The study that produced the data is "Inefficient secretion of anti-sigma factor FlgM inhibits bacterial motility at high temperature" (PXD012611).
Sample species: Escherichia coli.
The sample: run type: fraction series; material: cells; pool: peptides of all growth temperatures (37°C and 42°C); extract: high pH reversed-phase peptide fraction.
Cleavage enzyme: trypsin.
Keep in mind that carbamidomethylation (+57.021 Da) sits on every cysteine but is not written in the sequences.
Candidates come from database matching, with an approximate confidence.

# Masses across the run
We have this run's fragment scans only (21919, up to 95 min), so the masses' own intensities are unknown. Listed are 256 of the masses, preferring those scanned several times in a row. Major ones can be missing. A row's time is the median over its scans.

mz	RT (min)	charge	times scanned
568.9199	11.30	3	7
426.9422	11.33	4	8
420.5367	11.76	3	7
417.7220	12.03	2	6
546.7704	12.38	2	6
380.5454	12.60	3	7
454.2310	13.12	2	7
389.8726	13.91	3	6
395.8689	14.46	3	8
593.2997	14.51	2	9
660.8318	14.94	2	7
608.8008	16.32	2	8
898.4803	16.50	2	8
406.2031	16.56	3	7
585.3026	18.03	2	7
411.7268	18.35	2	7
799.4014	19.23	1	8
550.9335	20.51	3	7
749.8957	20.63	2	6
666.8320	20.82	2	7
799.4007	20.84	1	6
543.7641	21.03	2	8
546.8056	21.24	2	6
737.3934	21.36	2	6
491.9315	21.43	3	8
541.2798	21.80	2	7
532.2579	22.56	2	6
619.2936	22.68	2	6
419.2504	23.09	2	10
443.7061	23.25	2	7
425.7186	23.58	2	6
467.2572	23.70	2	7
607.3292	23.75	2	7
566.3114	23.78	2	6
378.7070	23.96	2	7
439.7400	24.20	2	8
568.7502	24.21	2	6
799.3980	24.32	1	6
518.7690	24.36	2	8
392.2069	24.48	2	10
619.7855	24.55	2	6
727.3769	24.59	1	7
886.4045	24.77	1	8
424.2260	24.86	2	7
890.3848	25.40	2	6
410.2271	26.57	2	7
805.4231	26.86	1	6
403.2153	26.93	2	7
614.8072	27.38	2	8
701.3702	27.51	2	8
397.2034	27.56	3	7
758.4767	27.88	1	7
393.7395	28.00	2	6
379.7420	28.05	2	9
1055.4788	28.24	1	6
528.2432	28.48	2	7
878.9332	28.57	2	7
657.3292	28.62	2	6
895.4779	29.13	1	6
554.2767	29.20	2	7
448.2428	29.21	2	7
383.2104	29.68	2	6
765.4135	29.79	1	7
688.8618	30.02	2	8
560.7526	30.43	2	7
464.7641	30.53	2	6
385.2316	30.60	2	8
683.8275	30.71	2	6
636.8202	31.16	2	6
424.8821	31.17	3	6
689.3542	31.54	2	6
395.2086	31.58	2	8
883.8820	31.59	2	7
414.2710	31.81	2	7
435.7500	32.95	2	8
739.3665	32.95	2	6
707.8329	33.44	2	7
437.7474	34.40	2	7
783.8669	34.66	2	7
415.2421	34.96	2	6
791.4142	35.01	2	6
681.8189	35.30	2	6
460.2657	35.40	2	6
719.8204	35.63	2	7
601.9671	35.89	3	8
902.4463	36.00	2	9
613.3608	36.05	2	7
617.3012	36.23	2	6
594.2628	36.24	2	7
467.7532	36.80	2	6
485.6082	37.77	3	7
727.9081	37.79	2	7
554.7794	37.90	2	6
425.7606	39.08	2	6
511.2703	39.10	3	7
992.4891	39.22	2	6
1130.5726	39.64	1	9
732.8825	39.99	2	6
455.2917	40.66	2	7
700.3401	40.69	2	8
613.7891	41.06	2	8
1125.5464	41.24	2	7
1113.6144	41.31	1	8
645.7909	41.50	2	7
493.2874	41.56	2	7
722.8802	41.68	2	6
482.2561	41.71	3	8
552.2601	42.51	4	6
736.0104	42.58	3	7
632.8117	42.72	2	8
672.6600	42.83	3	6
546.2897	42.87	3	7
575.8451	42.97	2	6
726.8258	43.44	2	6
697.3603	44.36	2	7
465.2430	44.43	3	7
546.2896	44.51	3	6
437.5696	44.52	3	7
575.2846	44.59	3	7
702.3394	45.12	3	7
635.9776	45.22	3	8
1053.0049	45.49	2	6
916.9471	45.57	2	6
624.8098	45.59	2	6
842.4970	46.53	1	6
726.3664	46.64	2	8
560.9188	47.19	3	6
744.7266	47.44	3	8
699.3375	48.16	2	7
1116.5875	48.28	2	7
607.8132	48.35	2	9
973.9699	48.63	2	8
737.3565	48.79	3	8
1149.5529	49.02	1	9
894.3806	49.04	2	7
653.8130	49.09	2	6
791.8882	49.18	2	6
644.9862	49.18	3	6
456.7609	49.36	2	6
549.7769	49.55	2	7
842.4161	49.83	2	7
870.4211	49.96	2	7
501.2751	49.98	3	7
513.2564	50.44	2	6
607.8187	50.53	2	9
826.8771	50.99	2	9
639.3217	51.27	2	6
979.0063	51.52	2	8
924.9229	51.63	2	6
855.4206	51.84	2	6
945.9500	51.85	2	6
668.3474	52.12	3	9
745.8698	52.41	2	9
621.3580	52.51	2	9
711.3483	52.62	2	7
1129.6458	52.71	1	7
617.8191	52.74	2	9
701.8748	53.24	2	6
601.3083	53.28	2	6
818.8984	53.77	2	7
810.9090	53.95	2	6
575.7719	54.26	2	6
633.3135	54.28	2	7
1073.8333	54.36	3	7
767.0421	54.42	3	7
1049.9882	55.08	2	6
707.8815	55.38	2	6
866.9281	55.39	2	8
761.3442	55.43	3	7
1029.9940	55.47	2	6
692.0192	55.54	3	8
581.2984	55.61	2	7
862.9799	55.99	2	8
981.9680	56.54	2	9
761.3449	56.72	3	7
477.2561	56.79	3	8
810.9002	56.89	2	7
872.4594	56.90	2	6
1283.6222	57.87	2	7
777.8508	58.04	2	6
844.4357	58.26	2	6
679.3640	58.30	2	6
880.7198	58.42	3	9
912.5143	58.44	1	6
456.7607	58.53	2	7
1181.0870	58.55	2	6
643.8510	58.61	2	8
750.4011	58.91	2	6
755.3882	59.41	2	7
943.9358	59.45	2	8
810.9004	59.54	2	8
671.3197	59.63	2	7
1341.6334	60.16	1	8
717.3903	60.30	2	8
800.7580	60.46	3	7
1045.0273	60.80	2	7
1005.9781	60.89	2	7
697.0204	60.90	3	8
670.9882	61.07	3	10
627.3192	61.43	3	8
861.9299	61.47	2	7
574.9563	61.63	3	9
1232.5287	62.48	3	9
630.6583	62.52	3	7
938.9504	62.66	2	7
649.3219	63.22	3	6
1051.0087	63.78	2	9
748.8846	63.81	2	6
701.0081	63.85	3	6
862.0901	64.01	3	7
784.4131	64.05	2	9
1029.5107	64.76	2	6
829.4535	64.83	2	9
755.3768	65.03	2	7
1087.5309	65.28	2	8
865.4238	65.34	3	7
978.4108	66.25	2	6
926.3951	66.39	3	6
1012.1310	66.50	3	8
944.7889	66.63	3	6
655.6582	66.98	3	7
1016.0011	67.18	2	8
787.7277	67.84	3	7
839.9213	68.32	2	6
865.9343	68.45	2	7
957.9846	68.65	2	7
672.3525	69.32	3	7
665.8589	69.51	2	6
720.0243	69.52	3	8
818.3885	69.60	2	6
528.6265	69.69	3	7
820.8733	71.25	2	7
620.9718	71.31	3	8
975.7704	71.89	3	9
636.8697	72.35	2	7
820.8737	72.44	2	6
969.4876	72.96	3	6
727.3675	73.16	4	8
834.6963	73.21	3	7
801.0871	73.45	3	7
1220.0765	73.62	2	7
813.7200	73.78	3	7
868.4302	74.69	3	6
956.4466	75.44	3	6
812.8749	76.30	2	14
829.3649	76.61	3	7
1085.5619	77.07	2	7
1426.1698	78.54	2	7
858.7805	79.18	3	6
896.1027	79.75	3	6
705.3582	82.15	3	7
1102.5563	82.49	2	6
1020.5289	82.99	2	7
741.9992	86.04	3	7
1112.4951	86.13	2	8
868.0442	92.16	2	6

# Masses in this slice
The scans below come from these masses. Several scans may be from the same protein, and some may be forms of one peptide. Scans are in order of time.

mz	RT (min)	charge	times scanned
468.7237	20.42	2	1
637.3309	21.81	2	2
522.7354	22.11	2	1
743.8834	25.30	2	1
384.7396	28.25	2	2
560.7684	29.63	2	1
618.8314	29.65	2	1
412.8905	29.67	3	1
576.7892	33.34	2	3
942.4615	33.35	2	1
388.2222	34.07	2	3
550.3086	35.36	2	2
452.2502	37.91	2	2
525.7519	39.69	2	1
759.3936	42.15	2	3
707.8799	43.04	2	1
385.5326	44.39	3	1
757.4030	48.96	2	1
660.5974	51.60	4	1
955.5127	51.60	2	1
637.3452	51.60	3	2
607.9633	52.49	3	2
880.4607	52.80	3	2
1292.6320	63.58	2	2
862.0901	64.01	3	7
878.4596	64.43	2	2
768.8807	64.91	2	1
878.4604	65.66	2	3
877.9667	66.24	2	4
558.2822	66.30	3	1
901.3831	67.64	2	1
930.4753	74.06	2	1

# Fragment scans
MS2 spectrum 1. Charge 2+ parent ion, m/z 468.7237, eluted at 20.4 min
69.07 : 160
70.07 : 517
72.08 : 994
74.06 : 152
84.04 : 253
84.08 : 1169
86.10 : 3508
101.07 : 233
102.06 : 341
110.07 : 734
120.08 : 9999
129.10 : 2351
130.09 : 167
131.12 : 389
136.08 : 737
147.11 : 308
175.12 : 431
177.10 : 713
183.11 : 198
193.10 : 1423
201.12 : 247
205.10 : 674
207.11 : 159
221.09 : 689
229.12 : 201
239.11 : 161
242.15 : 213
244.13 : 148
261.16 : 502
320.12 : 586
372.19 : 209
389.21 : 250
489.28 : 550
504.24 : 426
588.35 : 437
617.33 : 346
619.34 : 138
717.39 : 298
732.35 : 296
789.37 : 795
Annotation:
| m/z | ion |
|---|---|
| 147.11 | y1 |
| 261.16 | y2 |
| 389.21 | y3 |
| 504.24 | y4 |
| 617.33 | y5 |
| 732.35 | y6 |
| 789.37 | y7 |
| 205.10 | b2 |
| 320.12 | b3 |
| 129.10 | y1-H2O |
| 130.09 | y1-NH3 |
| 244.13 | y2-NH3 |
| 372.19 | y3-NH3 |
| 177.10 | a2 |
| 201.12 | internal DL-CO |
| 229.12 | internal DL |
| 84.04 | immonium Q-NH3 |
| 84.08 | immonium K-NH3 |
| 86.10 | immonium L/I |
| 101.07 | immonium Q |
| 120.08 | immonium F |
Top candidate: FGDLDQNK
Probability: 0.99

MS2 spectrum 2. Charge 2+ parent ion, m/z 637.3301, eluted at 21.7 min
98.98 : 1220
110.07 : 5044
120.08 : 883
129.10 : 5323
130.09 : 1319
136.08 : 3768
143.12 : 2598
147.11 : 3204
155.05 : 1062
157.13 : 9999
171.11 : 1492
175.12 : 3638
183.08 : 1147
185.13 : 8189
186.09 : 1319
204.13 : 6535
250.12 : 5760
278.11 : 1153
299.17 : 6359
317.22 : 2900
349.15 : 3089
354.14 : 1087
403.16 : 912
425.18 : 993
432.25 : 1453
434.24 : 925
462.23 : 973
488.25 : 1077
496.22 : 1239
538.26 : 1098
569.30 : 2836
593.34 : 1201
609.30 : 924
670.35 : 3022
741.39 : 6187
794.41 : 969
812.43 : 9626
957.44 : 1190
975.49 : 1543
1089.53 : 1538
Annotation:
| m/z | ion |
|---|---|
| 147.11 | y1 |
| 204.13 | y2 |
| 317.22 | y3 |
| 432.25 | y4 |
| 569.30 | y5 |
| 670.35 | y6 |
| 741.39 | y7 |
| 812.43 | y8 |
| 975.49 | y9 |
| 488.25 | y9 2+ |
| 1089.53 | y10 |
| 185.13 | b2 |
| 299.17 | b3 |
| 462.23 | b4 |
| 957.44 | b9 |
| 129.10 | y1-H2O |
| 130.09 | y1-NH3 |
| 794.41 | y8-H2O |
| 157.13 | a2 |
| 434.24 | a4 |
| 143.12 | internal IG-CO |
| 171.11 | internal IG |
| 186.09 | internal AN |
| 250.12 | internal NY-CO |
| 278.11 | internal NY |
| 349.15 | internal ANY |
| 354.14 | internal THD |
| 425.18 | internal ATHD |
| 110.07 | immonium H |
| 136.08 | immonium Y |
Top candidate: LANYAATHDIGK
Probability: 0.99

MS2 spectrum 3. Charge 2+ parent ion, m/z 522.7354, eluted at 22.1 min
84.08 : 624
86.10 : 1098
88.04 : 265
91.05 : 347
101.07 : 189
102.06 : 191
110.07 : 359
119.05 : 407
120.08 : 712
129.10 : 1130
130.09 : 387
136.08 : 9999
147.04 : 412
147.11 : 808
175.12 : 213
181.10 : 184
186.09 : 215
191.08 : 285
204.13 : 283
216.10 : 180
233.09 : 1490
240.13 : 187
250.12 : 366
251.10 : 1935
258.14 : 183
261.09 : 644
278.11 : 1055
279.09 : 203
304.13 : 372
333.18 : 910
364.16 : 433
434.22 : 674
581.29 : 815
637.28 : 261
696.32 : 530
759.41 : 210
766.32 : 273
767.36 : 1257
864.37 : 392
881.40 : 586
Annotation:
| m/z | ion |
|---|---|
| 147.11 | y1 |
| 333.18 | y3 |
| 434.22 | y4 |
| 581.29 | y5 |
| 696.32 | y6 |
| 767.36 | y7 |
| 881.40 | y8 |
| 278.11 | b2 |
| 129.10 | y1-H2O |
| 130.09 | y1-NH3 |
| 258.14 | y2-H2O |
| 864.37 | y8-NH3 |
| 261.09 | b2-NH3 |
| 250.12 | a2 |
| 186.09 | internal NA |
| 84.08 | immonium K-NH3 |
| 88.04 | immonium D |
| 102.06 | immonium E |
| 120.08 | immonium F |
| 136.08 | immonium Y |
Top candidate: YNADFTGEK
Probability: 0.99

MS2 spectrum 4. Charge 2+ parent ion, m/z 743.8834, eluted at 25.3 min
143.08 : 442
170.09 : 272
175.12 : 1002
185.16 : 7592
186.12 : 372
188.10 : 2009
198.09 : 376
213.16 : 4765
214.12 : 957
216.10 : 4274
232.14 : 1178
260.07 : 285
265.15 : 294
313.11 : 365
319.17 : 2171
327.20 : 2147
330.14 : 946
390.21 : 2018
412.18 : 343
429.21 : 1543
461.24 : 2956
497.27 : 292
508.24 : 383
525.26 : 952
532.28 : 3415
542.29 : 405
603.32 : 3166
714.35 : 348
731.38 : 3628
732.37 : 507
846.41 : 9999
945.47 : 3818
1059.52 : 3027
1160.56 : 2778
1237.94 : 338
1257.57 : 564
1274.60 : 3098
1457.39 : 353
Annotation:
| m/z | ion |
|---|---|
| 175.12 | y1 |
| 232.14 | y2 |
| 319.17 | y3 |
| 390.21 | y4 |
| 461.24 | y5 |
| 532.28 | y6 |
| 603.32 | y7 |
| 731.38 | y8 |
| 846.41 | y9 |
| 945.47 | y10 |
| 1059.52 | y11 |
| 1160.56 | y12 |
| 1274.60 | y13 |
| 213.16 | b2 |
| 327.20 | b3 |
| 542.29 | b5 |
| 714.35 | y8-NH3 |
| 1257.57 | y13-NH3 |
| 525.26 | b5-NH3 |
| 185.16 | a2 |
| 143.08 | internal AA |
| 186.12 | internal VN-CO |
| 188.10 | internal NT-CO |
| 198.09 | internal NT-H2O |
| 214.12 | internal VN |
| 216.10 | internal NT |
| 330.14 | internal NTN |
| 429.21 | internal VNTN |
Top candidate: LVNTNVDQAAAASGR
Probability: 0.99

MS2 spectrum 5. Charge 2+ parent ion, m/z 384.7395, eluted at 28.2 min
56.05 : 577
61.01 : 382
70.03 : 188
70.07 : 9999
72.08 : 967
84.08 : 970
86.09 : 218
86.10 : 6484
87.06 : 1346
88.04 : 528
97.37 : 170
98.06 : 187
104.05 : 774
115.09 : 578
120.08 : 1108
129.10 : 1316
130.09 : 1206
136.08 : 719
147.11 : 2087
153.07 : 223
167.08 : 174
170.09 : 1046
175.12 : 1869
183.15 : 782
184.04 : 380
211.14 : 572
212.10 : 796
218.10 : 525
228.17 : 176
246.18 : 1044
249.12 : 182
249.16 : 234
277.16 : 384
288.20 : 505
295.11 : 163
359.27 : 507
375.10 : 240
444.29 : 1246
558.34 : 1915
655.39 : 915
Annotation:
| m/z | ion |
|---|---|
| 175.12 | y1 |
| 288.20 | y2 |
| 444.29 | y4 |
| 558.34 | y5 |
| 655.39 | y6 |
| 211.14 | b2 |
| 183.15 | a2 |
| 212.10 | internal PN |
| 70.07 | immonium P |
| 72.08 | immonium V |
| 86.10 | immonium L/I |
| 87.06 | immonium N |
Top candidate: LPNGVLR
Probability: 0.99

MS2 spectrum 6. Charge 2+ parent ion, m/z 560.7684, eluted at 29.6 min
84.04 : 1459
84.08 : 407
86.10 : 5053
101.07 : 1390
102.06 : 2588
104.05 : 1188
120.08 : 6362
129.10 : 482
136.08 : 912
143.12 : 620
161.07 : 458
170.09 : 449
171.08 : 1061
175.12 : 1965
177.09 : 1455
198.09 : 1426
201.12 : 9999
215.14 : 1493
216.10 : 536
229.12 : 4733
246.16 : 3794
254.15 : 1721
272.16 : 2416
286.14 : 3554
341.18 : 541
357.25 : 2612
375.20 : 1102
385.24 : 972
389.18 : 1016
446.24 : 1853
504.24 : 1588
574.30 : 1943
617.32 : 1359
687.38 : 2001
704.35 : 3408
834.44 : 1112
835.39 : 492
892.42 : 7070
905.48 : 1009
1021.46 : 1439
Annotation:
| m/z | ion |
|---|---|
| 175.12 | y1 |
| 246.16 | y2 |
| 375.20 | y3 |
| 504.24 | y4 |
| 617.32 | y5 |
| 704.35 | y6 |
| 835.39 | y7 |
| 892.42 | y8 |
| 1021.46 | y9 |
| 229.12 | b2 |
| 286.14 | b3 |
| 201.12 | a2 |
| 389.18 | internal GMSL |
| 84.04 | immonium E-H2O |
| 86.10 | immonium L/I |
| 102.06 | immonium E |
| 104.05 | immonium M |
Top candidate: VEGMSLEEAR
Probability: 0.99

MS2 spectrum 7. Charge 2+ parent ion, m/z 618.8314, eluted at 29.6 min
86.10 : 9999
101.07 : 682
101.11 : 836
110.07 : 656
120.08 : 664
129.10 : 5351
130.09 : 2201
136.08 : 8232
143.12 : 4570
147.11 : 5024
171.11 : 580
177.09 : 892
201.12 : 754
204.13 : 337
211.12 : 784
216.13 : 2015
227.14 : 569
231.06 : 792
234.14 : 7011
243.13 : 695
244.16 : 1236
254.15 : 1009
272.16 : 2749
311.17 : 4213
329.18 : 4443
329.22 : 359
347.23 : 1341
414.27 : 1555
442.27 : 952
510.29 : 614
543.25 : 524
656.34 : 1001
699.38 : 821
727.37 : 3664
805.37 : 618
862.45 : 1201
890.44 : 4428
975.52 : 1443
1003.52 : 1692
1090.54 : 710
Annotation:
| m/z | ion |
|---|---|
| 147.11 | y1 |
| 234.14 | y2 |
| 347.23 | y3 |
| 510.29 | y4 |
| 543.25 | b5 |
| 656.34 | b6 |
| 727.37 | b7 |
| 890.44 | b8 |
| 1003.52 | b9 |
| 1090.54 | b10 |
| 129.10 | y1-H2O |
| 130.09 | y1-NH3 |
| 216.13 | y2-H2O |
| 329.22 | y3-H2O |
| 211.12 | b2-NH3 |
| 699.38 | a7 |
| 975.52 | a9 |
| 201.12 | internal LS |
| 86.10 | immonium L/I |
| 101.11 | immonium K |
| 136.08 | immonium Y |
Top candidate: ARDEAIAYLSK
Probability: 0.99

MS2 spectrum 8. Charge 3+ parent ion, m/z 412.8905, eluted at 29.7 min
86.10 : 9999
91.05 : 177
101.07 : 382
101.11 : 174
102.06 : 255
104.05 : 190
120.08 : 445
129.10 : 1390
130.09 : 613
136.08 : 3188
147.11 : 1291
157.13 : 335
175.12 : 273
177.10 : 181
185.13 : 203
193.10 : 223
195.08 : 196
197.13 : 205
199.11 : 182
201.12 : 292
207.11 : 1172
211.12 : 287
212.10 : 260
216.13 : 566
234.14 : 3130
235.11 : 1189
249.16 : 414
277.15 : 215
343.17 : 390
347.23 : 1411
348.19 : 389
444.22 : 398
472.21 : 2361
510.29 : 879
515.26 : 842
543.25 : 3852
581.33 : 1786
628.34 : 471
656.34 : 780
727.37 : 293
Same neutral mass as scan 7, at another charge and at about the same time. The peaks in common include scan 7's b5, b6, b7, y1, y2, y3 and y4.
Annotation:
| m/z | ion |
|---|---|
| 147.11 | y1 |
| 234.14 | y2 |
| 347.23 | y3 |
| 510.29 | y4 |
| 581.33 | y5 |
| 343.17 | b3 |
| 472.21 | b4 |
| 543.25 | b5 |
| 656.34 | b6 |
| 727.37 | b7 |
| 129.10 | y1-H2O |
| 130.09 | y1-NH3 |
| 216.13 | y2-H2O |
| 211.12 | b2-NH3 |
| 444.22 | a4 |
| 515.26 | a5 |
| 628.34 | a6 |
| 157.13 | internal AI-CO |
| 185.13 | internal AI |
| 201.12 | internal LS |
| 207.11 | internal AY-CO |
| 235.11 | internal AY |
| 249.16 | internal YL-CO |
| 277.15 | internal YL |
| 348.19 | internal IAY |
| 86.10 | immonium L/I |
| 101.11 | immonium K |
| 102.06 | immonium E |
| 136.08 | immonium Y |
Top candidate: ARDEAIAYLSK
Probability: 0.99

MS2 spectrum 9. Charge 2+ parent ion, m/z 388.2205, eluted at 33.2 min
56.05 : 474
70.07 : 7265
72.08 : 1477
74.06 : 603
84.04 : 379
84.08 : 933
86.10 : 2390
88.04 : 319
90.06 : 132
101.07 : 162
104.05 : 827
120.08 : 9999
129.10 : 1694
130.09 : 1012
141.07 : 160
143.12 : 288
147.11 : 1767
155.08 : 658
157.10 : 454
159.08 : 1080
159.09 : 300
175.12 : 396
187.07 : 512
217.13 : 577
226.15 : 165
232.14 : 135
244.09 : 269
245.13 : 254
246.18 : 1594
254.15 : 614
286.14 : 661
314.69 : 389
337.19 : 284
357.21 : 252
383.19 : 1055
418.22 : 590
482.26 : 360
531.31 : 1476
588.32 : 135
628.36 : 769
Annotation:
| m/z | ion |
|---|---|
| 147.11 | y1 |
| 246.18 | y2 |
| 531.31 | y5 |
| 628.36 | y6 |
| 314.69 | y6 2+ |
| 245.13 | b2 |
| 129.10 | y1-H2O |
| 130.09 | y1-NH3 |
| 357.21 | y3-H2O |
| 217.13 | a2 |
| 155.08 | internal PG |
| 157.10 | internal GV |
| 254.15 | internal PGV |
| 286.14 | internal GVE |
| 383.19 | internal PGVE |
| 482.26 | internal PGVEV |
| 70.07 | immonium P |
| 72.08 | immonium V |
| 84.04 | immonium E-H2O |
| 84.08 | immonium K-NH3 |
| 120.08 | immonium F |
Top candidate: FPGVEVK
Probability: 0.98

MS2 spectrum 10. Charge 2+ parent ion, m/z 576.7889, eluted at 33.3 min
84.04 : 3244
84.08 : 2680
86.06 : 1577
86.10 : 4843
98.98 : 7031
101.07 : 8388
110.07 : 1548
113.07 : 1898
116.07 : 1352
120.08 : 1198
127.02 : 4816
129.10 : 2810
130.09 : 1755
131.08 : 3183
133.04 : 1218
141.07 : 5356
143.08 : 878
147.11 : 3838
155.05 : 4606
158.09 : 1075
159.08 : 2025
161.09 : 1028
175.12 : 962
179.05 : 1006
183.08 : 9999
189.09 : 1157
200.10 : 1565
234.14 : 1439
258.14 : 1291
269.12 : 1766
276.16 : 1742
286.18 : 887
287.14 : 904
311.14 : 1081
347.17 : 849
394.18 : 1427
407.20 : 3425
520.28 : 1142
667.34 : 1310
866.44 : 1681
Annotation:
| m/z | ion |
|---|---|
| 147.11 | y1 |
| 276.16 | y2 |
| 407.20 | y3 |
| 520.28 | y4 |
| 667.34 | y5 |
| 866.44 | y7 |
| 159.08 | b2 |
| 287.14 | b3 |
| 129.10 | y1-H2O |
| 130.09 | y1-NH3 |
| 258.14 | y2-H2O |
| 141.07 | b2-H2O |
| 269.12 | b3-H2O |
| 131.08 | a2 |
| 347.17 | internal AQF |
| 84.04 | immonium E-H2O |
| 84.08 | immonium K-NH3 |
| 86.10 | immonium L/I |
| 101.07 | immonium Q |
| 120.08 | immonium F |
Top candidate: GTQAQFIMEK
Probability: 0.99

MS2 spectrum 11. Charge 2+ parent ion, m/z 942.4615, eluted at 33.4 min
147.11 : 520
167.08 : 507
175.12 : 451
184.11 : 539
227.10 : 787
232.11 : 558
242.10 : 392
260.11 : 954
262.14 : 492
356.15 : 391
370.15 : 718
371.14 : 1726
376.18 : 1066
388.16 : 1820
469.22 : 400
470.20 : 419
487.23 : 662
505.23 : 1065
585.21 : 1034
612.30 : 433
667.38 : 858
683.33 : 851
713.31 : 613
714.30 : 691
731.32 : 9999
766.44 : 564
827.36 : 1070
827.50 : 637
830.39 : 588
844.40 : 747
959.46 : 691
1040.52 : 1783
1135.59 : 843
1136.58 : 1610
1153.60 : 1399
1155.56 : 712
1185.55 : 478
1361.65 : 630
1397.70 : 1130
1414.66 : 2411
Annotation:
| m/z | ion |
|---|---|
| 147.11 | y1 |
| 262.14 | y2 |
| 376.18 | y3 |
| 505.23 | y4 |
| 731.32 | y6 |
| 830.39 | y7 |
| 1040.52 | y9 |
| 1155.56 | y10 |
| 1397.70 | y13 |
| 260.11 | b2 |
| 388.16 | b3 |
| 844.40 | b8 |
| 1153.60 | b11 |
| 713.31 | y6-H2O |
| 714.30 | y6-NH3 |
| 242.10 | b2-H2O |
| 370.15 | b3-H2O |
| 371.14 | b3-NH3 |
| 469.22 | b4-H2O |
| 827.36 | b8-NH3 |
| 1135.59 | b11-H2O |
| 1136.58 | b11-NH3 |
| 232.11 | a2 |
| 227.10 | internal PE |
| 356.15 | internal PEE |
| 585.21 | internal PEEND |
Top candidate: QMQVGGKDPLVPEENDK
Probability: 0.99

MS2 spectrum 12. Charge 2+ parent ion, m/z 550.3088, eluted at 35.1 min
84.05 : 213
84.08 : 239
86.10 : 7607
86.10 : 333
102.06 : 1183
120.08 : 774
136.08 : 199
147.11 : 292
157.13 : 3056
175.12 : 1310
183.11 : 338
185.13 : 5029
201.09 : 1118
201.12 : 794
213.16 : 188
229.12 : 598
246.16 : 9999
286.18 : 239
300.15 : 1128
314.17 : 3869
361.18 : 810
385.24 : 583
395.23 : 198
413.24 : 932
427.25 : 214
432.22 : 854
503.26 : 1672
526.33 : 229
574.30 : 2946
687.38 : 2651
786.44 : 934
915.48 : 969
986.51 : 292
Annotation:
| m/z | ion |
|---|---|
| 175.12 | y1 |
| 246.16 | y2 |
| 361.18 | y3 |
| 432.22 | y4 |
| 503.26 | y5 |
| 574.30 | y6 |
| 687.38 | y7 |
| 786.44 | y8 |
| 915.48 | y9 |
| 185.13 | b2 |
| 314.17 | b3 |
| 413.24 | b4 |
| 526.33 | b5 |
| 395.23 | b4-H2O |
| 157.13 | a2 |
| 286.18 | a3 |
| 385.24 | a4 |
| 201.09 | internal AE |
| 201.12 | internal EV-CO |
| 213.16 | internal VL |
| 229.12 | internal EV |
| 300.15 | internal AEV |
| 84.05 | immonium E-H2O |
| 86.10 | immonium L/I |
| 102.06 | immonium E |
Top candidate: LAEVLAAAN(deam)AR
Probability: 0.99

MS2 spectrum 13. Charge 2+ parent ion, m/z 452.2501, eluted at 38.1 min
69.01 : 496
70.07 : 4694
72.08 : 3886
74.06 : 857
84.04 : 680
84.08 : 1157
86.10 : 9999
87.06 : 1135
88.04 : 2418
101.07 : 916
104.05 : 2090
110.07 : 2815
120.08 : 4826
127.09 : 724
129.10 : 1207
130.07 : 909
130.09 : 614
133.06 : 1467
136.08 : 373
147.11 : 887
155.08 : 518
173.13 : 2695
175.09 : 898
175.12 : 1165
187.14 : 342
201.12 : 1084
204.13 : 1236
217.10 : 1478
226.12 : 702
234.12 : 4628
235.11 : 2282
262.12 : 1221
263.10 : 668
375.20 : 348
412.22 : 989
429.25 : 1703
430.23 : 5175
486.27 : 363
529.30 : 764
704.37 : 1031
Annotation:
| m/z | ion |
|---|---|
| 147.11 | y1 |
| 204.13 | y2 |
| 430.23 | y4 |
| 529.30 | y5 |
| 262.12 | b2 |
| 375.20 | b3 |
| 129.10 | y1-H2O |
| 130.09 | y1-NH3 |
| 412.22 | y4-H2O |
| 87.06 | a1 |
| 234.12 | a2 |
| 70.07 | immonium P |
| 72.08 | immonium V |
| 84.08 | immonium K-NH3 |
| 86.10 | immonium L/I |
| 120.08 | immonium F |
Top candidate: NFLVPQ(deam)GK
Probability: 0.95

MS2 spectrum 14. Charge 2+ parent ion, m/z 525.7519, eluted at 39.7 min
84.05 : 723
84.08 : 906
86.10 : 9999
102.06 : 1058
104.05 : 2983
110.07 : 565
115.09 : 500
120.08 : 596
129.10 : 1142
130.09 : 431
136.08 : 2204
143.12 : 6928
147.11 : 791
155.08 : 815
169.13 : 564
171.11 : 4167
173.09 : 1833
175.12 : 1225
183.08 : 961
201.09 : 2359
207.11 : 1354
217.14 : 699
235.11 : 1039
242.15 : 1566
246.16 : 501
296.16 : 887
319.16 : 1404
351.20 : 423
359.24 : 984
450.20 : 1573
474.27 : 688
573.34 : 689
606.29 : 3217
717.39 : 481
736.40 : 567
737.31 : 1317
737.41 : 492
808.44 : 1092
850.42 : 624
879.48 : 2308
Annotation:
| m/z | ion |
|---|---|
| 147.11 | y1 |
| 319.16 | y3 |
| 450.20 | y4 |
| 606.29 | y6 |
| 850.42 | y8 |
| 201.09 | b2 |
| 129.10 | y1-H2O |
| 130.09 | y1-NH3 |
| 183.08 | b2-H2O |
| 296.16 | b3-H2O |
| 102.06 | a1 |
| 173.09 | a2 |
| 84.05 | immonium E-H2O |
| 84.08 | immonium K-NH3 |
| 86.10 | immonium L/I |
| 104.05 | immonium M |
Top candidate: EALMGVMGDK
Probability: 0.99

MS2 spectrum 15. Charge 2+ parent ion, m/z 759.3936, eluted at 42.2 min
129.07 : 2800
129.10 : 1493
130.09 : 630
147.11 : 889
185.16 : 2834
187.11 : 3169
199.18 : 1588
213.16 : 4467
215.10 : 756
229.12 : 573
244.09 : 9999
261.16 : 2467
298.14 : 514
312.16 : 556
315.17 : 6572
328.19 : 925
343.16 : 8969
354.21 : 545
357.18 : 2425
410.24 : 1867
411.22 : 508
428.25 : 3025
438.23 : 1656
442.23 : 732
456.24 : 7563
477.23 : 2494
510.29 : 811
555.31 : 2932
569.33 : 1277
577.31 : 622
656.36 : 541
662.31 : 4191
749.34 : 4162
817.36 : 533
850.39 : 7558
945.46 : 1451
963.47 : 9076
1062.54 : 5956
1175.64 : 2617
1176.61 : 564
Annotation:
| m/z | ion |
|---|---|
| 147.11 | y1 |
| 261.16 | y2 |
| 477.23 | y4 |
| 662.31 | y6 |
| 749.34 | y7 |
| 850.39 | y8 |
| 963.47 | y9 |
| 1062.54 | y10 |
| 129.07 | b2 |
| 244.09 | b3 |
| 343.16 | b4 |
| 456.24 | b5 |
| 555.31 | b6 |
| 129.10 | y1-H2O |
| 130.09 | y1-NH3 |
| 945.46 | y9-H2O |
| 438.23 | b5-H2O |
| 315.17 | a4 |
| 428.25 | a5 |
| 185.16 | internal VL-CO |
| 187.11 | internal DV-CO |
| 213.16 | internal VL |
| 215.10 | internal DV |
| 328.19 | internal DVL |
Top candidate: GADVLVLTSGQTDNK
Probability: 0.99

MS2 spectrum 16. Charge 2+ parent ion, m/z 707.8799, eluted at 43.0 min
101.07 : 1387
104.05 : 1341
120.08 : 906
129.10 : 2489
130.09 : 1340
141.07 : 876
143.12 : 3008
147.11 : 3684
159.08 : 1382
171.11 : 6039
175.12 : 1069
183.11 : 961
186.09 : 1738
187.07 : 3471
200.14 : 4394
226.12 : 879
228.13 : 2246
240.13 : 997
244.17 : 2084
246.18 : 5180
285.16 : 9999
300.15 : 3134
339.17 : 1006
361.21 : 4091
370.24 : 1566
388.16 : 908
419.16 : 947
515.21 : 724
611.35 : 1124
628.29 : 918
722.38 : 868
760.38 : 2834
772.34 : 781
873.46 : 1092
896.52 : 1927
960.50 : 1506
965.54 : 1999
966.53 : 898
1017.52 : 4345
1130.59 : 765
Annotation:
| m/z | ion |
|---|---|
| 147.11 | y1 |
| 246.18 | y2 |
| 361.21 | y3 |
| 760.38 | y7 |
| 873.46 | y8 |
| 960.50 | y9 |
| 1017.52 | y10 |
| 171.11 | b2 |
| 285.16 | b3 |
| 129.10 | y1-H2O |
| 130.09 | y1-NH3 |
| 143.12 | a2 |
| 186.09 | internal AN |
| 200.14 | internal NL-CO |
| 228.13 | internal NL |
| 101.07 | immonium Q |
Top candidate: VANLGSLGDQVN(deam)VK
Probability: 0.99

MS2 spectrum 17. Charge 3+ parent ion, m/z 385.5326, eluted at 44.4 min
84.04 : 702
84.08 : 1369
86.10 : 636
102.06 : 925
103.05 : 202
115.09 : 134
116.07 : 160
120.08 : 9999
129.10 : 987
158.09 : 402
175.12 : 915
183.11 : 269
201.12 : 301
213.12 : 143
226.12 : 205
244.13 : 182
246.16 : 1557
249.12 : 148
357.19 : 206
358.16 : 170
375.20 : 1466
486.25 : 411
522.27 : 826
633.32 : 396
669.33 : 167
Annotation:
| m/z | ion |
|---|---|
| 175.12 | y1 |
| 246.16 | y2 |
| 375.20 | y3 |
| 522.27 | y4 |
| 669.33 | y5 |
| 244.13 | b2 |
| 486.25 | b4 |
| 633.32 | b5 |
| 158.09 | y1-NH3 |
| 357.19 | y3-H2O |
| 226.12 | b2-H2O |
| 358.16 | internal N(deam)IE |
| 84.04 | immonium E-H2O |
| 84.08 | immonium K-NH3 |
| 86.10 | immonium L/I |
| 102.06 | immonium E |
| 120.08 | immonium F |
Top candidate: KN(deam)IEFFEAR
Probability: 0.98

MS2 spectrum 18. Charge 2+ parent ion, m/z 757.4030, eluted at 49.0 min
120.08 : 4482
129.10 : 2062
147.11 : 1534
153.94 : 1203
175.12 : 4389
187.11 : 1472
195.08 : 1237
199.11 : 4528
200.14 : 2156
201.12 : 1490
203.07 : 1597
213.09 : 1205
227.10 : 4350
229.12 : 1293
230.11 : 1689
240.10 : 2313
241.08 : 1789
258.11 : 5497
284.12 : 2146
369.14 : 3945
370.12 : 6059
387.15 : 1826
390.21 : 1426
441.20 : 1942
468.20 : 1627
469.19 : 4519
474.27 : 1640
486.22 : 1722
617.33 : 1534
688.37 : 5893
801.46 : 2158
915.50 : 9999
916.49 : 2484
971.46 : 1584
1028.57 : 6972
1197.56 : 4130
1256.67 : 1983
Annotation:
| m/z | ion |
|---|---|
| 175.12 | y1 |
| 390.21 | y3 |
| 617.33 | y5 |
| 688.37 | y6 |
| 801.46 | y7 |
| 915.50 | y8 |
| 1028.57 | y9 |
| 258.11 | b2 |
| 387.15 | b3 |
| 486.22 | b4 |
| 240.10 | b2-H2O |
| 241.08 | b2-NH3 |
| 369.14 | b3-H2O |
| 370.12 | b3-NH3 |
| 468.20 | b4-H2O |
| 469.19 | b4-NH3 |
| 230.11 | a2 |
| 201.12 | internal EV-CO |
| 229.12 | internal EV |
Top candidate: QEEVINIANIQSR
Probability: 0.99

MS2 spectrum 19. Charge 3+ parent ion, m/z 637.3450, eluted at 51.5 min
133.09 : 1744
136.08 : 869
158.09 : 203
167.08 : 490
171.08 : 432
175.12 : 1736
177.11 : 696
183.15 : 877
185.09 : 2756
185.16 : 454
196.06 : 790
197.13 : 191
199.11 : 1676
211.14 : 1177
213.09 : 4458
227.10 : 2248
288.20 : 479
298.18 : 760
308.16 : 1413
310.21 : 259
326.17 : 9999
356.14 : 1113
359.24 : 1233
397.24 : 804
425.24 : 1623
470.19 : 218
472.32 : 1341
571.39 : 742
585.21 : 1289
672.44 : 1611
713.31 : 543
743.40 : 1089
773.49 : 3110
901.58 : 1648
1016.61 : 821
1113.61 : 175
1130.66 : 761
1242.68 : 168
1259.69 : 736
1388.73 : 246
Annotation:
| m/z | ion |
|---|---|
| 175.12 | y1 |
| 288.20 | y2 |
| 359.24 | y3 |
| 472.32 | y4 |
| 571.39 | y5 |
| 672.44 | y6 |
| 773.49 | y7 |
| 901.58 | y8 |
| 1016.61 | y9 |
| 1130.66 | y10 |
| 1259.69 | y11 |
| 1388.73 | y12 |
| 743.40 | y13 2+ |
| 213.09 | b2 |
| 326.17 | b3 |
| 425.24 | b4 |
| 158.09 | y1-NH3 |
| 1242.68 | y11-NH3 |
| 308.16 | b3-H2O |
| 185.09 | a2 |
| 298.18 | a3 |
| 397.24 | a4 |
| 183.15 | internal PL-CO |
| 197.13 | internal VP |
| 199.11 | internal PE-CO |
| 211.14 | internal PL |
| 227.10 | internal PE |
| 310.21 | internal PLV |
| 356.14 | internal PEE |
| 470.19 | internal PEEN |
| 585.21 | internal PEEND |
| 713.31 | internal PEENDK |
Top candidate: DPLVPEENDKTTVIALR
Probability: 0.99

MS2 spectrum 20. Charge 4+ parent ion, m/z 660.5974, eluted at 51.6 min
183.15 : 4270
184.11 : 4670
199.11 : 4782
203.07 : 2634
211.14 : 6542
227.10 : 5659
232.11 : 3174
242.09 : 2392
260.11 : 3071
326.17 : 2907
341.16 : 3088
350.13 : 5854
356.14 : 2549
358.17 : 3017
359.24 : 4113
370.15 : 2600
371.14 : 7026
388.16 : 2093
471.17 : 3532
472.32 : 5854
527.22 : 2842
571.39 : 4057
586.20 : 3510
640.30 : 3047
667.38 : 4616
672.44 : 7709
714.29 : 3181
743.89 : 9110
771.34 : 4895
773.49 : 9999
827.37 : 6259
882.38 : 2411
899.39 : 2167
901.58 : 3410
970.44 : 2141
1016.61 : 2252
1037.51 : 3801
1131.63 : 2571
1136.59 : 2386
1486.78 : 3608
Compared with scan 19, the neutral mass is about 729.35 Da heavier. Recurring here: scan 19's y3, y4, y5, y6, y7, y8 and y9.
Annotation:
| m/z | ion |
|---|---|
| 359.24 | y3 |
| 472.32 | y4 |
| 571.39 | y5 |
| 672.44 | y6 |
| 773.49 | y7 |
| 901.58 | y8 |
| 1016.61 | y9 |
| 1131.63 | y10 |
| 1486.78 | y13 |
| 743.89 | y13 2+ |
| 260.11 | b2 |
| 388.16 | b3 |
| 242.09 | b2-H2O |
| 370.15 | b3-H2O |
| 371.14 | b3-NH3 |
| 827.37 | b8-NH3 |
| 1037.51 | b10-NH3 |
| 232.11 | a2 |
| 183.15 | internal PL-CO |
| 199.11 | internal PE-CO |
| 211.14 | internal PL |
| 227.10 | internal PE |
| 326.17 | internal DPL |
| 356.14 | internal PEE |
| 358.17 | internal GGKD |
| 471.17 | internal PEEN(deam) |
| 586.20 | internal PEEN(deam)D |
| 714.29 | internal PEEN(deam)DK |
Top candidate: QMQVGGKDPLVPEEN(deam)DKTTVIALR
Probability: 0.90

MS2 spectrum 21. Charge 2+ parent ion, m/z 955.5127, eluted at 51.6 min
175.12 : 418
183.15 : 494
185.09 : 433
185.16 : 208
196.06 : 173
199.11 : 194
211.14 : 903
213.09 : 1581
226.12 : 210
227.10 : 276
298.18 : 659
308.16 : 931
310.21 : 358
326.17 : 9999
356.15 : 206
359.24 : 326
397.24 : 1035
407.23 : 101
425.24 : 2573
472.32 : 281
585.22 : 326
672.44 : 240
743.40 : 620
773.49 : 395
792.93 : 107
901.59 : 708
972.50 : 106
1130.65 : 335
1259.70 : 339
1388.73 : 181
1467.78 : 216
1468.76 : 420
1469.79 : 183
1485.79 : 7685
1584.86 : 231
The same neutral mass as scan 19, at another charge and at about the same time. Recurring here: that scan's y4, y6, y7, y8, y10, y11, y12 and y13 2+.
Annotation:
| m/z | ion |
|---|---|
| 175.12 | y1 |
| 359.24 | y3 |
| 472.32 | y4 |
| 672.44 | y6 |
| 773.49 | y7 |
| 901.59 | y8 |
| 1130.65 | y10 |
| 1259.70 | y11 |
| 1388.73 | y12 |
| 1485.79 | y13 |
| 743.40 | y13 2+ |
| 1584.86 | y14 |
| 792.93 | y14 2+ |
| 213.09 | b2 |
| 326.17 | b3 |
| 425.24 | b4 |
| 1467.78 | y13-H2O |
| 1468.76 | y13-NH3 |
| 308.16 | b3-H2O |
| 407.23 | b4-H2O |
| 185.09 | a2 |
| 298.18 | a3 |
| 397.24 | a4 |
| 183.15 | internal PL-CO |
| 199.11 | internal PE-CO |
| 211.14 | internal PL |
| 227.10 | internal PE |
| 310.21 | internal PLV |
| 356.15 | internal PEE |
| 585.22 | internal PEEND |
Top candidate: DPLVPEENDKTTVIALR
Probability: 0.99

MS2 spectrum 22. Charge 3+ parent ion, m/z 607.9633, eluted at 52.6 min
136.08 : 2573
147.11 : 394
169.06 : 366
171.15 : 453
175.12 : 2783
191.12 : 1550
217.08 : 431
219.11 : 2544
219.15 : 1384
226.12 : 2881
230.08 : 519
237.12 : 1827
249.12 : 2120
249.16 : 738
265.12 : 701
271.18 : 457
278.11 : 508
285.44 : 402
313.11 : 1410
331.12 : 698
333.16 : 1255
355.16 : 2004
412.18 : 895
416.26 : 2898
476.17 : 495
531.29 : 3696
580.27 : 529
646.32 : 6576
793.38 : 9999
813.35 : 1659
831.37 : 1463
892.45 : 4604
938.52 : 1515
Annotation:
| m/z | ion |
|---|---|
| 175.12 | y1 |
| 416.26 | y3 |
| 531.29 | y4 |
| 646.32 | y5 |
| 793.38 | y6 |
| 892.45 | y7 |
| 219.11 | b2 |
| 333.16 | b3 |
| 831.37 | b8 |
| 271.18 | y2-NH3 |
| 813.35 | b8-H2O |
| 191.12 | a2 |
| 226.12 | internal PQ |
| 355.16 | internal PQE |
| 412.18 | internal PQEG |
Top candidate: FANPQEGSVVFDDQIR
Probability: 0.99

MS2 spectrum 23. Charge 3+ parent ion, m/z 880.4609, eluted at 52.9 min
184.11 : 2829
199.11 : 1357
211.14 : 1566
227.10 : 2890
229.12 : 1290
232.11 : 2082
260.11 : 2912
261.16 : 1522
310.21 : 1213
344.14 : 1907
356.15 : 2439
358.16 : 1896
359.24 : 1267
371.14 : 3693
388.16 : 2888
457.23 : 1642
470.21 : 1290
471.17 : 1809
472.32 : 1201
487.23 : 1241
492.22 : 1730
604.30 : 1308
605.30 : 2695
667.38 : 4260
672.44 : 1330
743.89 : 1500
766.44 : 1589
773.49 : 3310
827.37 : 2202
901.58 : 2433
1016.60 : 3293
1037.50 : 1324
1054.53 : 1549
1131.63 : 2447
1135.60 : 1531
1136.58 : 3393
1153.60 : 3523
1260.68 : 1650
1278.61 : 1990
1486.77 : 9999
The same neutral mass as scan 20, at another charge. Shared peaks include scan 20's y4, y6, y7, y8, y9, y10, y13 and y13 2+.
Annotation:
| m/z | ion |
|---|---|
| 359.24 | y3 |
| 472.32 | y4 |
| 672.44 | y6 |
| 773.49 | y7 |
| 901.58 | y8 |
| 1016.60 | y9 |
| 1131.63 | y10 |
| 1260.68 | y11 |
| 1486.77 | y13 |
| 743.89 | y13 2+ |
| 260.11 | b2 |
| 388.16 | b3 |
| 487.23 | b4 |
| 1054.53 | b10 |
| 1153.60 | b11 |
| 371.14 | b3-NH3 |
| 470.21 | b4-NH3 |
| 827.37 | b8-NH3 |
| 1037.50 | b10-NH3 |
| 1135.60 | b11-H2O |
| 1136.58 | b11-NH3 |
| 232.11 | a2 |
| 199.11 | internal PE-CO |
| 211.14 | internal PL |
| 227.10 | internal PE |
| 310.21 | internal PLV |
| 356.15 | internal PEE |
| 471.17 | internal PEEN(deam) |
Top candidate: QMQVGGKDPLVPEEN(deam)DKTTVIALR
Probability: 0.99

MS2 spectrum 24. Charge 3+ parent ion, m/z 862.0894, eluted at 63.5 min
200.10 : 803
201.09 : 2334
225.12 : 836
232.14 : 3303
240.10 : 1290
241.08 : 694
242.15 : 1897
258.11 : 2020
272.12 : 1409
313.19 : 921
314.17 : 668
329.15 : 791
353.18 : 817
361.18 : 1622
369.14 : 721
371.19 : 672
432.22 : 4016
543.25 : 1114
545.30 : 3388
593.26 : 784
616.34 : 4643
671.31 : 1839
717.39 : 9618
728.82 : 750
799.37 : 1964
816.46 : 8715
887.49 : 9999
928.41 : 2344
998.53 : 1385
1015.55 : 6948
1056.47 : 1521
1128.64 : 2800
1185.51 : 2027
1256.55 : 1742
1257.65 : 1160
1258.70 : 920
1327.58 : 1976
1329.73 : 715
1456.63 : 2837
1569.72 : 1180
Annotation:
| m/z | ion |
|---|---|
| 232.14 | y2 |
| 361.18 | y3 |
| 432.22 | y4 |
| 545.30 | y5 |
| 616.34 | y6 |
| 717.39 | y7 |
| 816.46 | y8 |
| 887.49 | y9 |
| 1015.55 | y10 |
| 1128.64 | y11 |
| 543.25 | b4 |
| 671.31 | b5 |
| 799.37 | b6 |
| 928.41 | b7 |
| 1056.47 | b8 |
| 1185.51 | b9 |
| 593.26 | b9 2+ |
| 1256.55 | b10 |
| 1327.58 | b11 |
| 1456.63 | b12 |
| 728.82 | b12 2+ |
| 1569.72 | b13 |
| 998.53 | y10-NH3 |
| 200.10 | internal QA |
| 201.09 | internal EA |
| 240.10 | internal QE-H2O |
| 242.15 | internal LQ |
| 258.11 | internal QE |
| 272.12 | internal EAA |
| 313.19 | internal LQA |
| 314.17 | internal AEL |
| 329.15 | internal QEA |
| 353.18 | internal ELQ-H2O |
| 371.19 | internal ELQ |
Top candidate: ERQEQQEQEAAELQAVTAIAEGR
Probability: 0.98

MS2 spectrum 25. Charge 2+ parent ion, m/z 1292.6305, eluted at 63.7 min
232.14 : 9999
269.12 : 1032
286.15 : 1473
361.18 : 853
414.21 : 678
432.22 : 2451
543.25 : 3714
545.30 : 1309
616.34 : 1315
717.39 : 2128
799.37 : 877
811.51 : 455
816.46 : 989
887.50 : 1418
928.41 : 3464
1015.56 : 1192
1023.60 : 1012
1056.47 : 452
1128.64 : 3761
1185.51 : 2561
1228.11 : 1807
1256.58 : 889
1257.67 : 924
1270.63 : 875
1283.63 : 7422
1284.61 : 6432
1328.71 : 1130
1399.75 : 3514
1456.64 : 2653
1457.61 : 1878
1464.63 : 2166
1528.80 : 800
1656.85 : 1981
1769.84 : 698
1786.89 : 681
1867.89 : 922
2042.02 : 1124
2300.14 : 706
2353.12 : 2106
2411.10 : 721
The same neutral mass as scan 24, at another charge and at about the same time. Shared peaks include that scan's y4, y5, y6, y7, y8, y9, y10 and y11.
Annotation:
| m/z | ion |
|---|---|
| 232.14 | y2 |
| 361.18 | y3 |
| 432.22 | y4 |
| 545.30 | y5 |
| 616.34 | y6 |
| 717.39 | y7 |
| 816.46 | y8 |
| 887.50 | y9 |
| 1015.56 | y10 |
| 1128.64 | y11 |
| 1257.67 | y12 |
| 1328.71 | y13 |
| 1399.75 | y14 |
| 1528.80 | y15 |
| 1656.85 | y16 |
| 2042.02 | y19 |
| 1228.11 | y22 2+ |
| 286.15 | b2 |
| 414.21 | b3 |
| 543.25 | b4 |
| 799.37 | b6 |
| 928.41 | b7 |
| 1056.47 | b8 |
| 1185.51 | b9 |
| 1456.64 | b12 |
| 1867.89 | b16 |
| 2353.12 | b21 |
| 269.12 | b2-NH3 |
| 1283.63 | precursor-H2O 2+ |
Top candidate: ERQEQQEQEAAELQAVTAIAEGR
Probability: 0.99

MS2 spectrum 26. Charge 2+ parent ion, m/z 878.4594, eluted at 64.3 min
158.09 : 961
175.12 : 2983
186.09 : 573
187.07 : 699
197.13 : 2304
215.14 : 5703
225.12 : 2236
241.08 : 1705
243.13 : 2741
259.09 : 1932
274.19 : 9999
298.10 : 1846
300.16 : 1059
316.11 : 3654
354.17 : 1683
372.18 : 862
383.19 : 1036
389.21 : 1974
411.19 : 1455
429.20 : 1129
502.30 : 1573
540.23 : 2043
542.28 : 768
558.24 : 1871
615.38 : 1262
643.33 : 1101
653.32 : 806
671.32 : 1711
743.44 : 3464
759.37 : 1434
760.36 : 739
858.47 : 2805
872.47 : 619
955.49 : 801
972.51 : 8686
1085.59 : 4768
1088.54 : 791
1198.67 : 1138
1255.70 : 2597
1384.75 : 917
Annotation:
| m/z | ion |
|---|---|
| 175.12 | y1 |
| 274.19 | y2 |
| 389.21 | y3 |
| 502.30 | y4 |
| 615.38 | y5 |
| 743.44 | y6 |
| 858.47 | y7 |
| 972.51 | y8 |
| 1085.59 | y9 |
| 1198.67 | y10 |
| 1255.70 | y11 |
| 1384.75 | y12 |
| 243.13 | b2 |
| 372.18 | b3 |
| 558.24 | b5 |
| 671.32 | b6 |
| 158.09 | y1-NH3 |
| 955.49 | y8-NH3 |
| 225.12 | b2-H2O |
| 354.17 | b3-H2O |
| 540.23 | b5-H2O |
| 653.32 | b6-H2O |
| 215.14 | a2 |
| 643.33 | a6 |
| 187.07 | internal EG |
| 241.08 | internal EE-H2O |
| 259.09 | internal EE |
| 298.10 | internal EEG-H2O |
| 300.16 | internal EGL |
| 316.11 | internal EEG |
| 429.20 | internal IEEG |
Top candidate: EIEEGLINN(deam)QILDVR
Probability: 0.98

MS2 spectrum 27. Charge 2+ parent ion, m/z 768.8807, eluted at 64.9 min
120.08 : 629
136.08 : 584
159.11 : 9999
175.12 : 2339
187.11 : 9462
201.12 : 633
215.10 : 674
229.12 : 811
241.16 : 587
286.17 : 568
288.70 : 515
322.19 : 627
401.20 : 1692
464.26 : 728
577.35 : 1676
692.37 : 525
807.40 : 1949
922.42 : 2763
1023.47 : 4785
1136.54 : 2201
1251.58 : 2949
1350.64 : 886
Annotation:
| m/z | ion |
|---|---|
| 175.12 | y1 |
| 322.19 | y2 |
| 464.26 | y4 |
| 577.35 | y5 |
| 692.37 | y6 |
| 807.40 | y7 |
| 922.42 | y8 |
| 1023.47 | y9 |
| 1136.54 | y10 |
| 1251.58 | y11 |
| 1350.64 | y12 |
| 187.11 | b2 |
| 286.17 | b3 |
| 401.20 | b4 |
| 159.11 | a2 |
| 201.12 | internal DL-CO |
| 215.10 | internal VD |
| 229.12 | internal DL |
| 120.08 | immonium F |
Top candidate: SVVDLTDDDIAAFR
Probability: 0.99

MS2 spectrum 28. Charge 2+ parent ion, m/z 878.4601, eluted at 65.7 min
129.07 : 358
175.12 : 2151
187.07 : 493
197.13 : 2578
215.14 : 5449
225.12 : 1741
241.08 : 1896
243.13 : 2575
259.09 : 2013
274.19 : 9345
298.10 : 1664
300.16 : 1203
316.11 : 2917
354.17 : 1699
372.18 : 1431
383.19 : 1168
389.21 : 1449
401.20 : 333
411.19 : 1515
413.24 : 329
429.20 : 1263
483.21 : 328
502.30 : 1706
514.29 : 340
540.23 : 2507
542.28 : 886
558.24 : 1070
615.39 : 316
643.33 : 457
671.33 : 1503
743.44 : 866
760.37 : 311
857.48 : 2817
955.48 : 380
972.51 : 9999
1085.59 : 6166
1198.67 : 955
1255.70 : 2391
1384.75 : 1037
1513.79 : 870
Same precursor as scan 26. A modification may sit on another residue here, which would move the fragments between the two sites. Recurring here: scan 26's y4, y5, y6, y8, y9, y10, y11 and y12.
Annotation:
| m/z | ion |
|---|---|
| 175.12 | y1 |
| 274.19 | y2 |
| 389.21 | y3 |
| 502.30 | y4 |
| 615.39 | y5 |
| 743.44 | y6 |
| 857.48 | y7 |
| 972.51 | y8 |
| 1085.59 | y9 |
| 1198.67 | y10 |
| 1255.70 | y11 |
| 1384.75 | y12 |
| 1513.79 | y13 |
| 243.13 | b2 |
| 372.18 | b3 |
| 558.24 | b5 |
| 671.33 | b6 |
| 955.48 | y8-NH3 |
| 225.12 | b2-H2O |
| 354.17 | b3-H2O |
| 483.21 | b4-H2O |
| 540.23 | b5-H2O |
| 215.14 | a2 |
| 643.33 | a6 |
| 187.07 | internal EG |
| 241.08 | internal EE-H2O |
| 259.09 | internal EE |
| 298.10 | internal EEG-H2O |
| 300.16 | internal EGL |
| 316.11 | internal EEG |
| 413.24 | internal EGLI |
| 429.20 | internal IEEG |
Top candidate: EIEEGLIN(deam)NQILDVR
Probability: 0.98

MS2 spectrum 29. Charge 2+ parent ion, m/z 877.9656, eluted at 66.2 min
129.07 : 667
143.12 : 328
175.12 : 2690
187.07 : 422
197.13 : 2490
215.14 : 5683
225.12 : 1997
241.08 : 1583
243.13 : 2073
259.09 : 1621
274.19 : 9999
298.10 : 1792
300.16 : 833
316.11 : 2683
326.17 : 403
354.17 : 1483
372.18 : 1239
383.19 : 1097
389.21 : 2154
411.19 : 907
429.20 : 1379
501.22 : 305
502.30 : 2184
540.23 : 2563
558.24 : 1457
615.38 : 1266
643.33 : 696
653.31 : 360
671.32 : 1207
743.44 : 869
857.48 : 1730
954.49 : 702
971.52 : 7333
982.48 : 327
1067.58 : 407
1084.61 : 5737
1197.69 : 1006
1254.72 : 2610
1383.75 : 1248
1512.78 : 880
Relative to scan 26, the neutral mass is about 0.99 Da lighter. The peaks in common include scan 26's b5, b6, y1, y2, y3, y4, y5 and y6. Moved by the same mass: that scan's y7 to 857.48, y8 to 971.52, y9 to 1084.61, y10 to 1197.69, y11 to 1254.72.
Annotation:
| m/z | ion |
|---|---|
| 175.12 | y1 |
| 274.19 | y2 |
| 389.21 | y3 |
| 502.30 | y4 |
| 615.38 | y5 |
| 743.44 | y6 |
| 857.48 | y7 |
| 971.52 | y8 |
| 1084.61 | y9 |
| 1197.69 | y10 |
| 1254.72 | y11 |
| 1383.75 | y12 |
| 243.13 | b2 |
| 372.18 | b3 |
| 501.22 | b4 |
| 558.24 | b5 |
| 671.32 | b6 |
| 954.49 | y8-NH3 |
| 1067.58 | y9-NH3 |
| 225.12 | b2-H2O |
| 354.17 | b3-H2O |
| 540.23 | b5-H2O |
| 653.31 | b6-H2O |
| 215.14 | a2 |
| 643.33 | a6 |
| 187.07 | internal EG |
| 241.08 | internal EE-H2O |
| 259.09 | internal EE |
| 298.10 | internal EEG-H2O |
| 300.16 | internal EGL |
| 316.11 | internal EEG |
| 429.20 | internal IEEG |
Top candidate: EIEEGLINNQILDVR
Probability: 0.99

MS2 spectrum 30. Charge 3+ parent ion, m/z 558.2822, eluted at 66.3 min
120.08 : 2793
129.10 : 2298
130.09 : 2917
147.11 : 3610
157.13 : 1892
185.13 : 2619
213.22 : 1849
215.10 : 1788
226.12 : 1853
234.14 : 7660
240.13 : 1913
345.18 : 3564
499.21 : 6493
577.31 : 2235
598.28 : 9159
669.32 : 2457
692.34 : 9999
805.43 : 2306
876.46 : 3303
Annotation:
| m/z | ion |
|---|---|
| 147.11 | y1 |
| 234.14 | y2 |
| 577.31 | y5 |
| 692.34 | y6 |
| 805.43 | y7 |
| 876.46 | y8 |
| 499.21 | b5 |
| 598.28 | b6 |
| 669.32 | b7 |
| 129.10 | y1-H2O |
| 130.09 | y1-NH3 |
| 345.18 | y3-H2O |
| 157.13 | internal AL-CO |
| 185.13 | internal AL |
| 215.10 | internal DV |
| 226.12 | internal PQ |
Top candidate: SPQADVAQALDTLESK
Probability: 0.99

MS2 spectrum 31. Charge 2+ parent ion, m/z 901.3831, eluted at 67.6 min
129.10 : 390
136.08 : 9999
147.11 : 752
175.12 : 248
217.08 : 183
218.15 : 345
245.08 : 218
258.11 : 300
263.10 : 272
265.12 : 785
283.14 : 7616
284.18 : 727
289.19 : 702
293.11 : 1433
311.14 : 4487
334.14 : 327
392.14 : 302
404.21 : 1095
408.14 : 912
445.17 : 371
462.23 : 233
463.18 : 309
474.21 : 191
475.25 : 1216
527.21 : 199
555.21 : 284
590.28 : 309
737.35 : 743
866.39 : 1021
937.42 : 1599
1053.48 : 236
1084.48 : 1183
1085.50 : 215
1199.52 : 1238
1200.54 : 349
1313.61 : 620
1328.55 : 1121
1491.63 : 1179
Annotation:
| m/z | ion |
|---|---|
| 147.11 | y1 |
| 218.15 | y2 |
| 289.19 | y3 |
| 404.21 | y4 |
| 475.25 | y5 |
| 590.28 | y6 |
| 737.35 | y7 |
| 866.39 | y8 |
| 937.42 | y9 |
| 1199.52 | y11 |
| 1328.55 | y12 |
| 1491.63 | y13 |
| 311.14 | b2 |
| 474.21 | b3 |
| 129.10 | y1-H2O |
| 283.14 | a2 |
| 217.08 | internal ED-CO |
| 245.08 | internal ED |
| 258.11 | internal ADA |
| 263.10 | internal DF |
| 265.12 | internal YE-CO |
| 293.11 | internal YE |
| 334.14 | internal DFA |
| 392.14 | internal EDF |
| 408.14 | internal YED |
| 463.18 | internal EDFA |
| 555.21 | internal FYED |
| 136.08 | immonium Y |
Top candidate: YFYEDFAEFDADAAK
Probability: 0.99

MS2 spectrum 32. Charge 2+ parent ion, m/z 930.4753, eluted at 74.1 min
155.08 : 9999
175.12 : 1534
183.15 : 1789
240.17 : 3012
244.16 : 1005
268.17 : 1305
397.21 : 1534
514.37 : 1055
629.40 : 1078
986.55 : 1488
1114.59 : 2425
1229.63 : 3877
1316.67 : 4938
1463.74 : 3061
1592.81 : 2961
Annotation:
| m/z | ion |
|---|---|
| 175.12 | y1 |
| 514.37 | y4 |
| 629.40 | y5 |
| 986.55 | y8 |
| 1229.63 | y10 |
| 1316.67 | y11 |
| 1463.74 | y12 |
| 155.08 | b2 |
| 268.17 | b3 |
| 397.21 | b4 |
| 240.17 | a3 |
Top candidate: GPIEFSN(deam)QELDDLIIR
Probability: 0.95

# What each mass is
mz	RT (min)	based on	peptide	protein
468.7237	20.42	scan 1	FGDLDQNK	thiI
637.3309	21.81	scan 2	LANYAATHDIGK	mrdA
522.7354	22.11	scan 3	YNADFTGEK	fucO
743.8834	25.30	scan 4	LVNTNVDQAAAASGR	secD
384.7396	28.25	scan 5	LPNGVLR	rplI
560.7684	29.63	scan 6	VEGMSLEEAR	fucO
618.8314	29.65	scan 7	ARDEAIAYLSK	secD
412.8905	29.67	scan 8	ARDEAIAYLSK	secD
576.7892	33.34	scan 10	GTQAQFIMEK	adk
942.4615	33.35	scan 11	QMQVGGKDPLVPEENDK	rpoZ
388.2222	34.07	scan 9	FPGVEVK	mrdA
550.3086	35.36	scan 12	LAEVLAAAN(deam)AR	rplI
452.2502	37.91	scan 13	NFLVPQ(deam)GK	rplI
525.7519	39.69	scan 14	EALMGVMGDK	secD
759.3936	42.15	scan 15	GADVLVLTSGQTDNK	yahO
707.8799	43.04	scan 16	VANLGSLGDQVN(deam)VK	rplI
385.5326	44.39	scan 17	KN(deam)IEFFEAR	rplI
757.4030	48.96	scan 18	QEEVINIANIQSR	secD
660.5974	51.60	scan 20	QMQVGGKDPLVPEEN(deam)DKTTVIALR	rpoZ
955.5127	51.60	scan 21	DPLVPEENDKTTVIALR	rpoZ
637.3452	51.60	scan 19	DPLVPEENDKTTVIALR	rpoZ
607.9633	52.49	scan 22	FANPQEGSVVFDDQIR	gltX
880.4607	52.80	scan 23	QMQVGGKDPLVPEEN(deam)DKTTVIALR	rpoZ
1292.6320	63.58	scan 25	ERQEQQEQEAAELQAVTAIAEGR	rpoZ
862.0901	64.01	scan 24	ERQEQQEQEAAELQAVTAIAEGR	rpoZ
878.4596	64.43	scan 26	EIEEGLINN(deam)QILDVR	rpoZ
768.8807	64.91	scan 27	SVVDLTDDDIAAFR	mrdA
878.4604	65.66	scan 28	EIEEGLIN(deam)NQILDVR	rpoZ
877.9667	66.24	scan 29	EIEEGLINNQILDVR	rpoZ
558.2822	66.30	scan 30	SPQADVAQALDTLESK	pncB
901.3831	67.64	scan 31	YFYEDFAEFDADAAK	gltX
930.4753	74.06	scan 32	GPIEFSN(deam)QELDDLIIR	gltX

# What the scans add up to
- Scans 2, 9 and 27: 3 peptides of Peptidoglycan D,D-transpeptidase MrdA (mrdA, P0AD67). These scans cover residues 107-120, 153-159 and 196-207 of its 633 residues.
- Scans 3 and 6: 2 peptides of Lactaldehyde reductase (fucO, P0A9S2). These scans cover residues 290-298 and 310-319 of its 382 residues.
- Scans 4, 7, 8, 14 and 18: 4 peptides of Protein translocase subunit SecD (secD, P0AG91). These scans cover residues 89-98, 185-195, 283-297 and 389-401 of its 615 residues.
- Scans 5, 12, 13, 16 and 17: 5 peptides of Large ribosomal subunit protein bL9 (rplI, P0A7R3). These scans cover residues 9-22, 28-35, 42-50, 58-68 and 117-123 of its 149 residues.
- Scans 11, 19, 20, 21, 23, 24, 25, 26, 28 and 29: 5 peptides of DNA-directed RNA polymerase subunit omega (rpoZ, P0A802). These scans cover residues 29-90 of its 91 residues.
- Scans 22, 31 and 32: 3 peptides of Glutamate--tRNA ligase (gltX, P04805). These scans cover residues 142-173 and 363-377 of its 471 residues.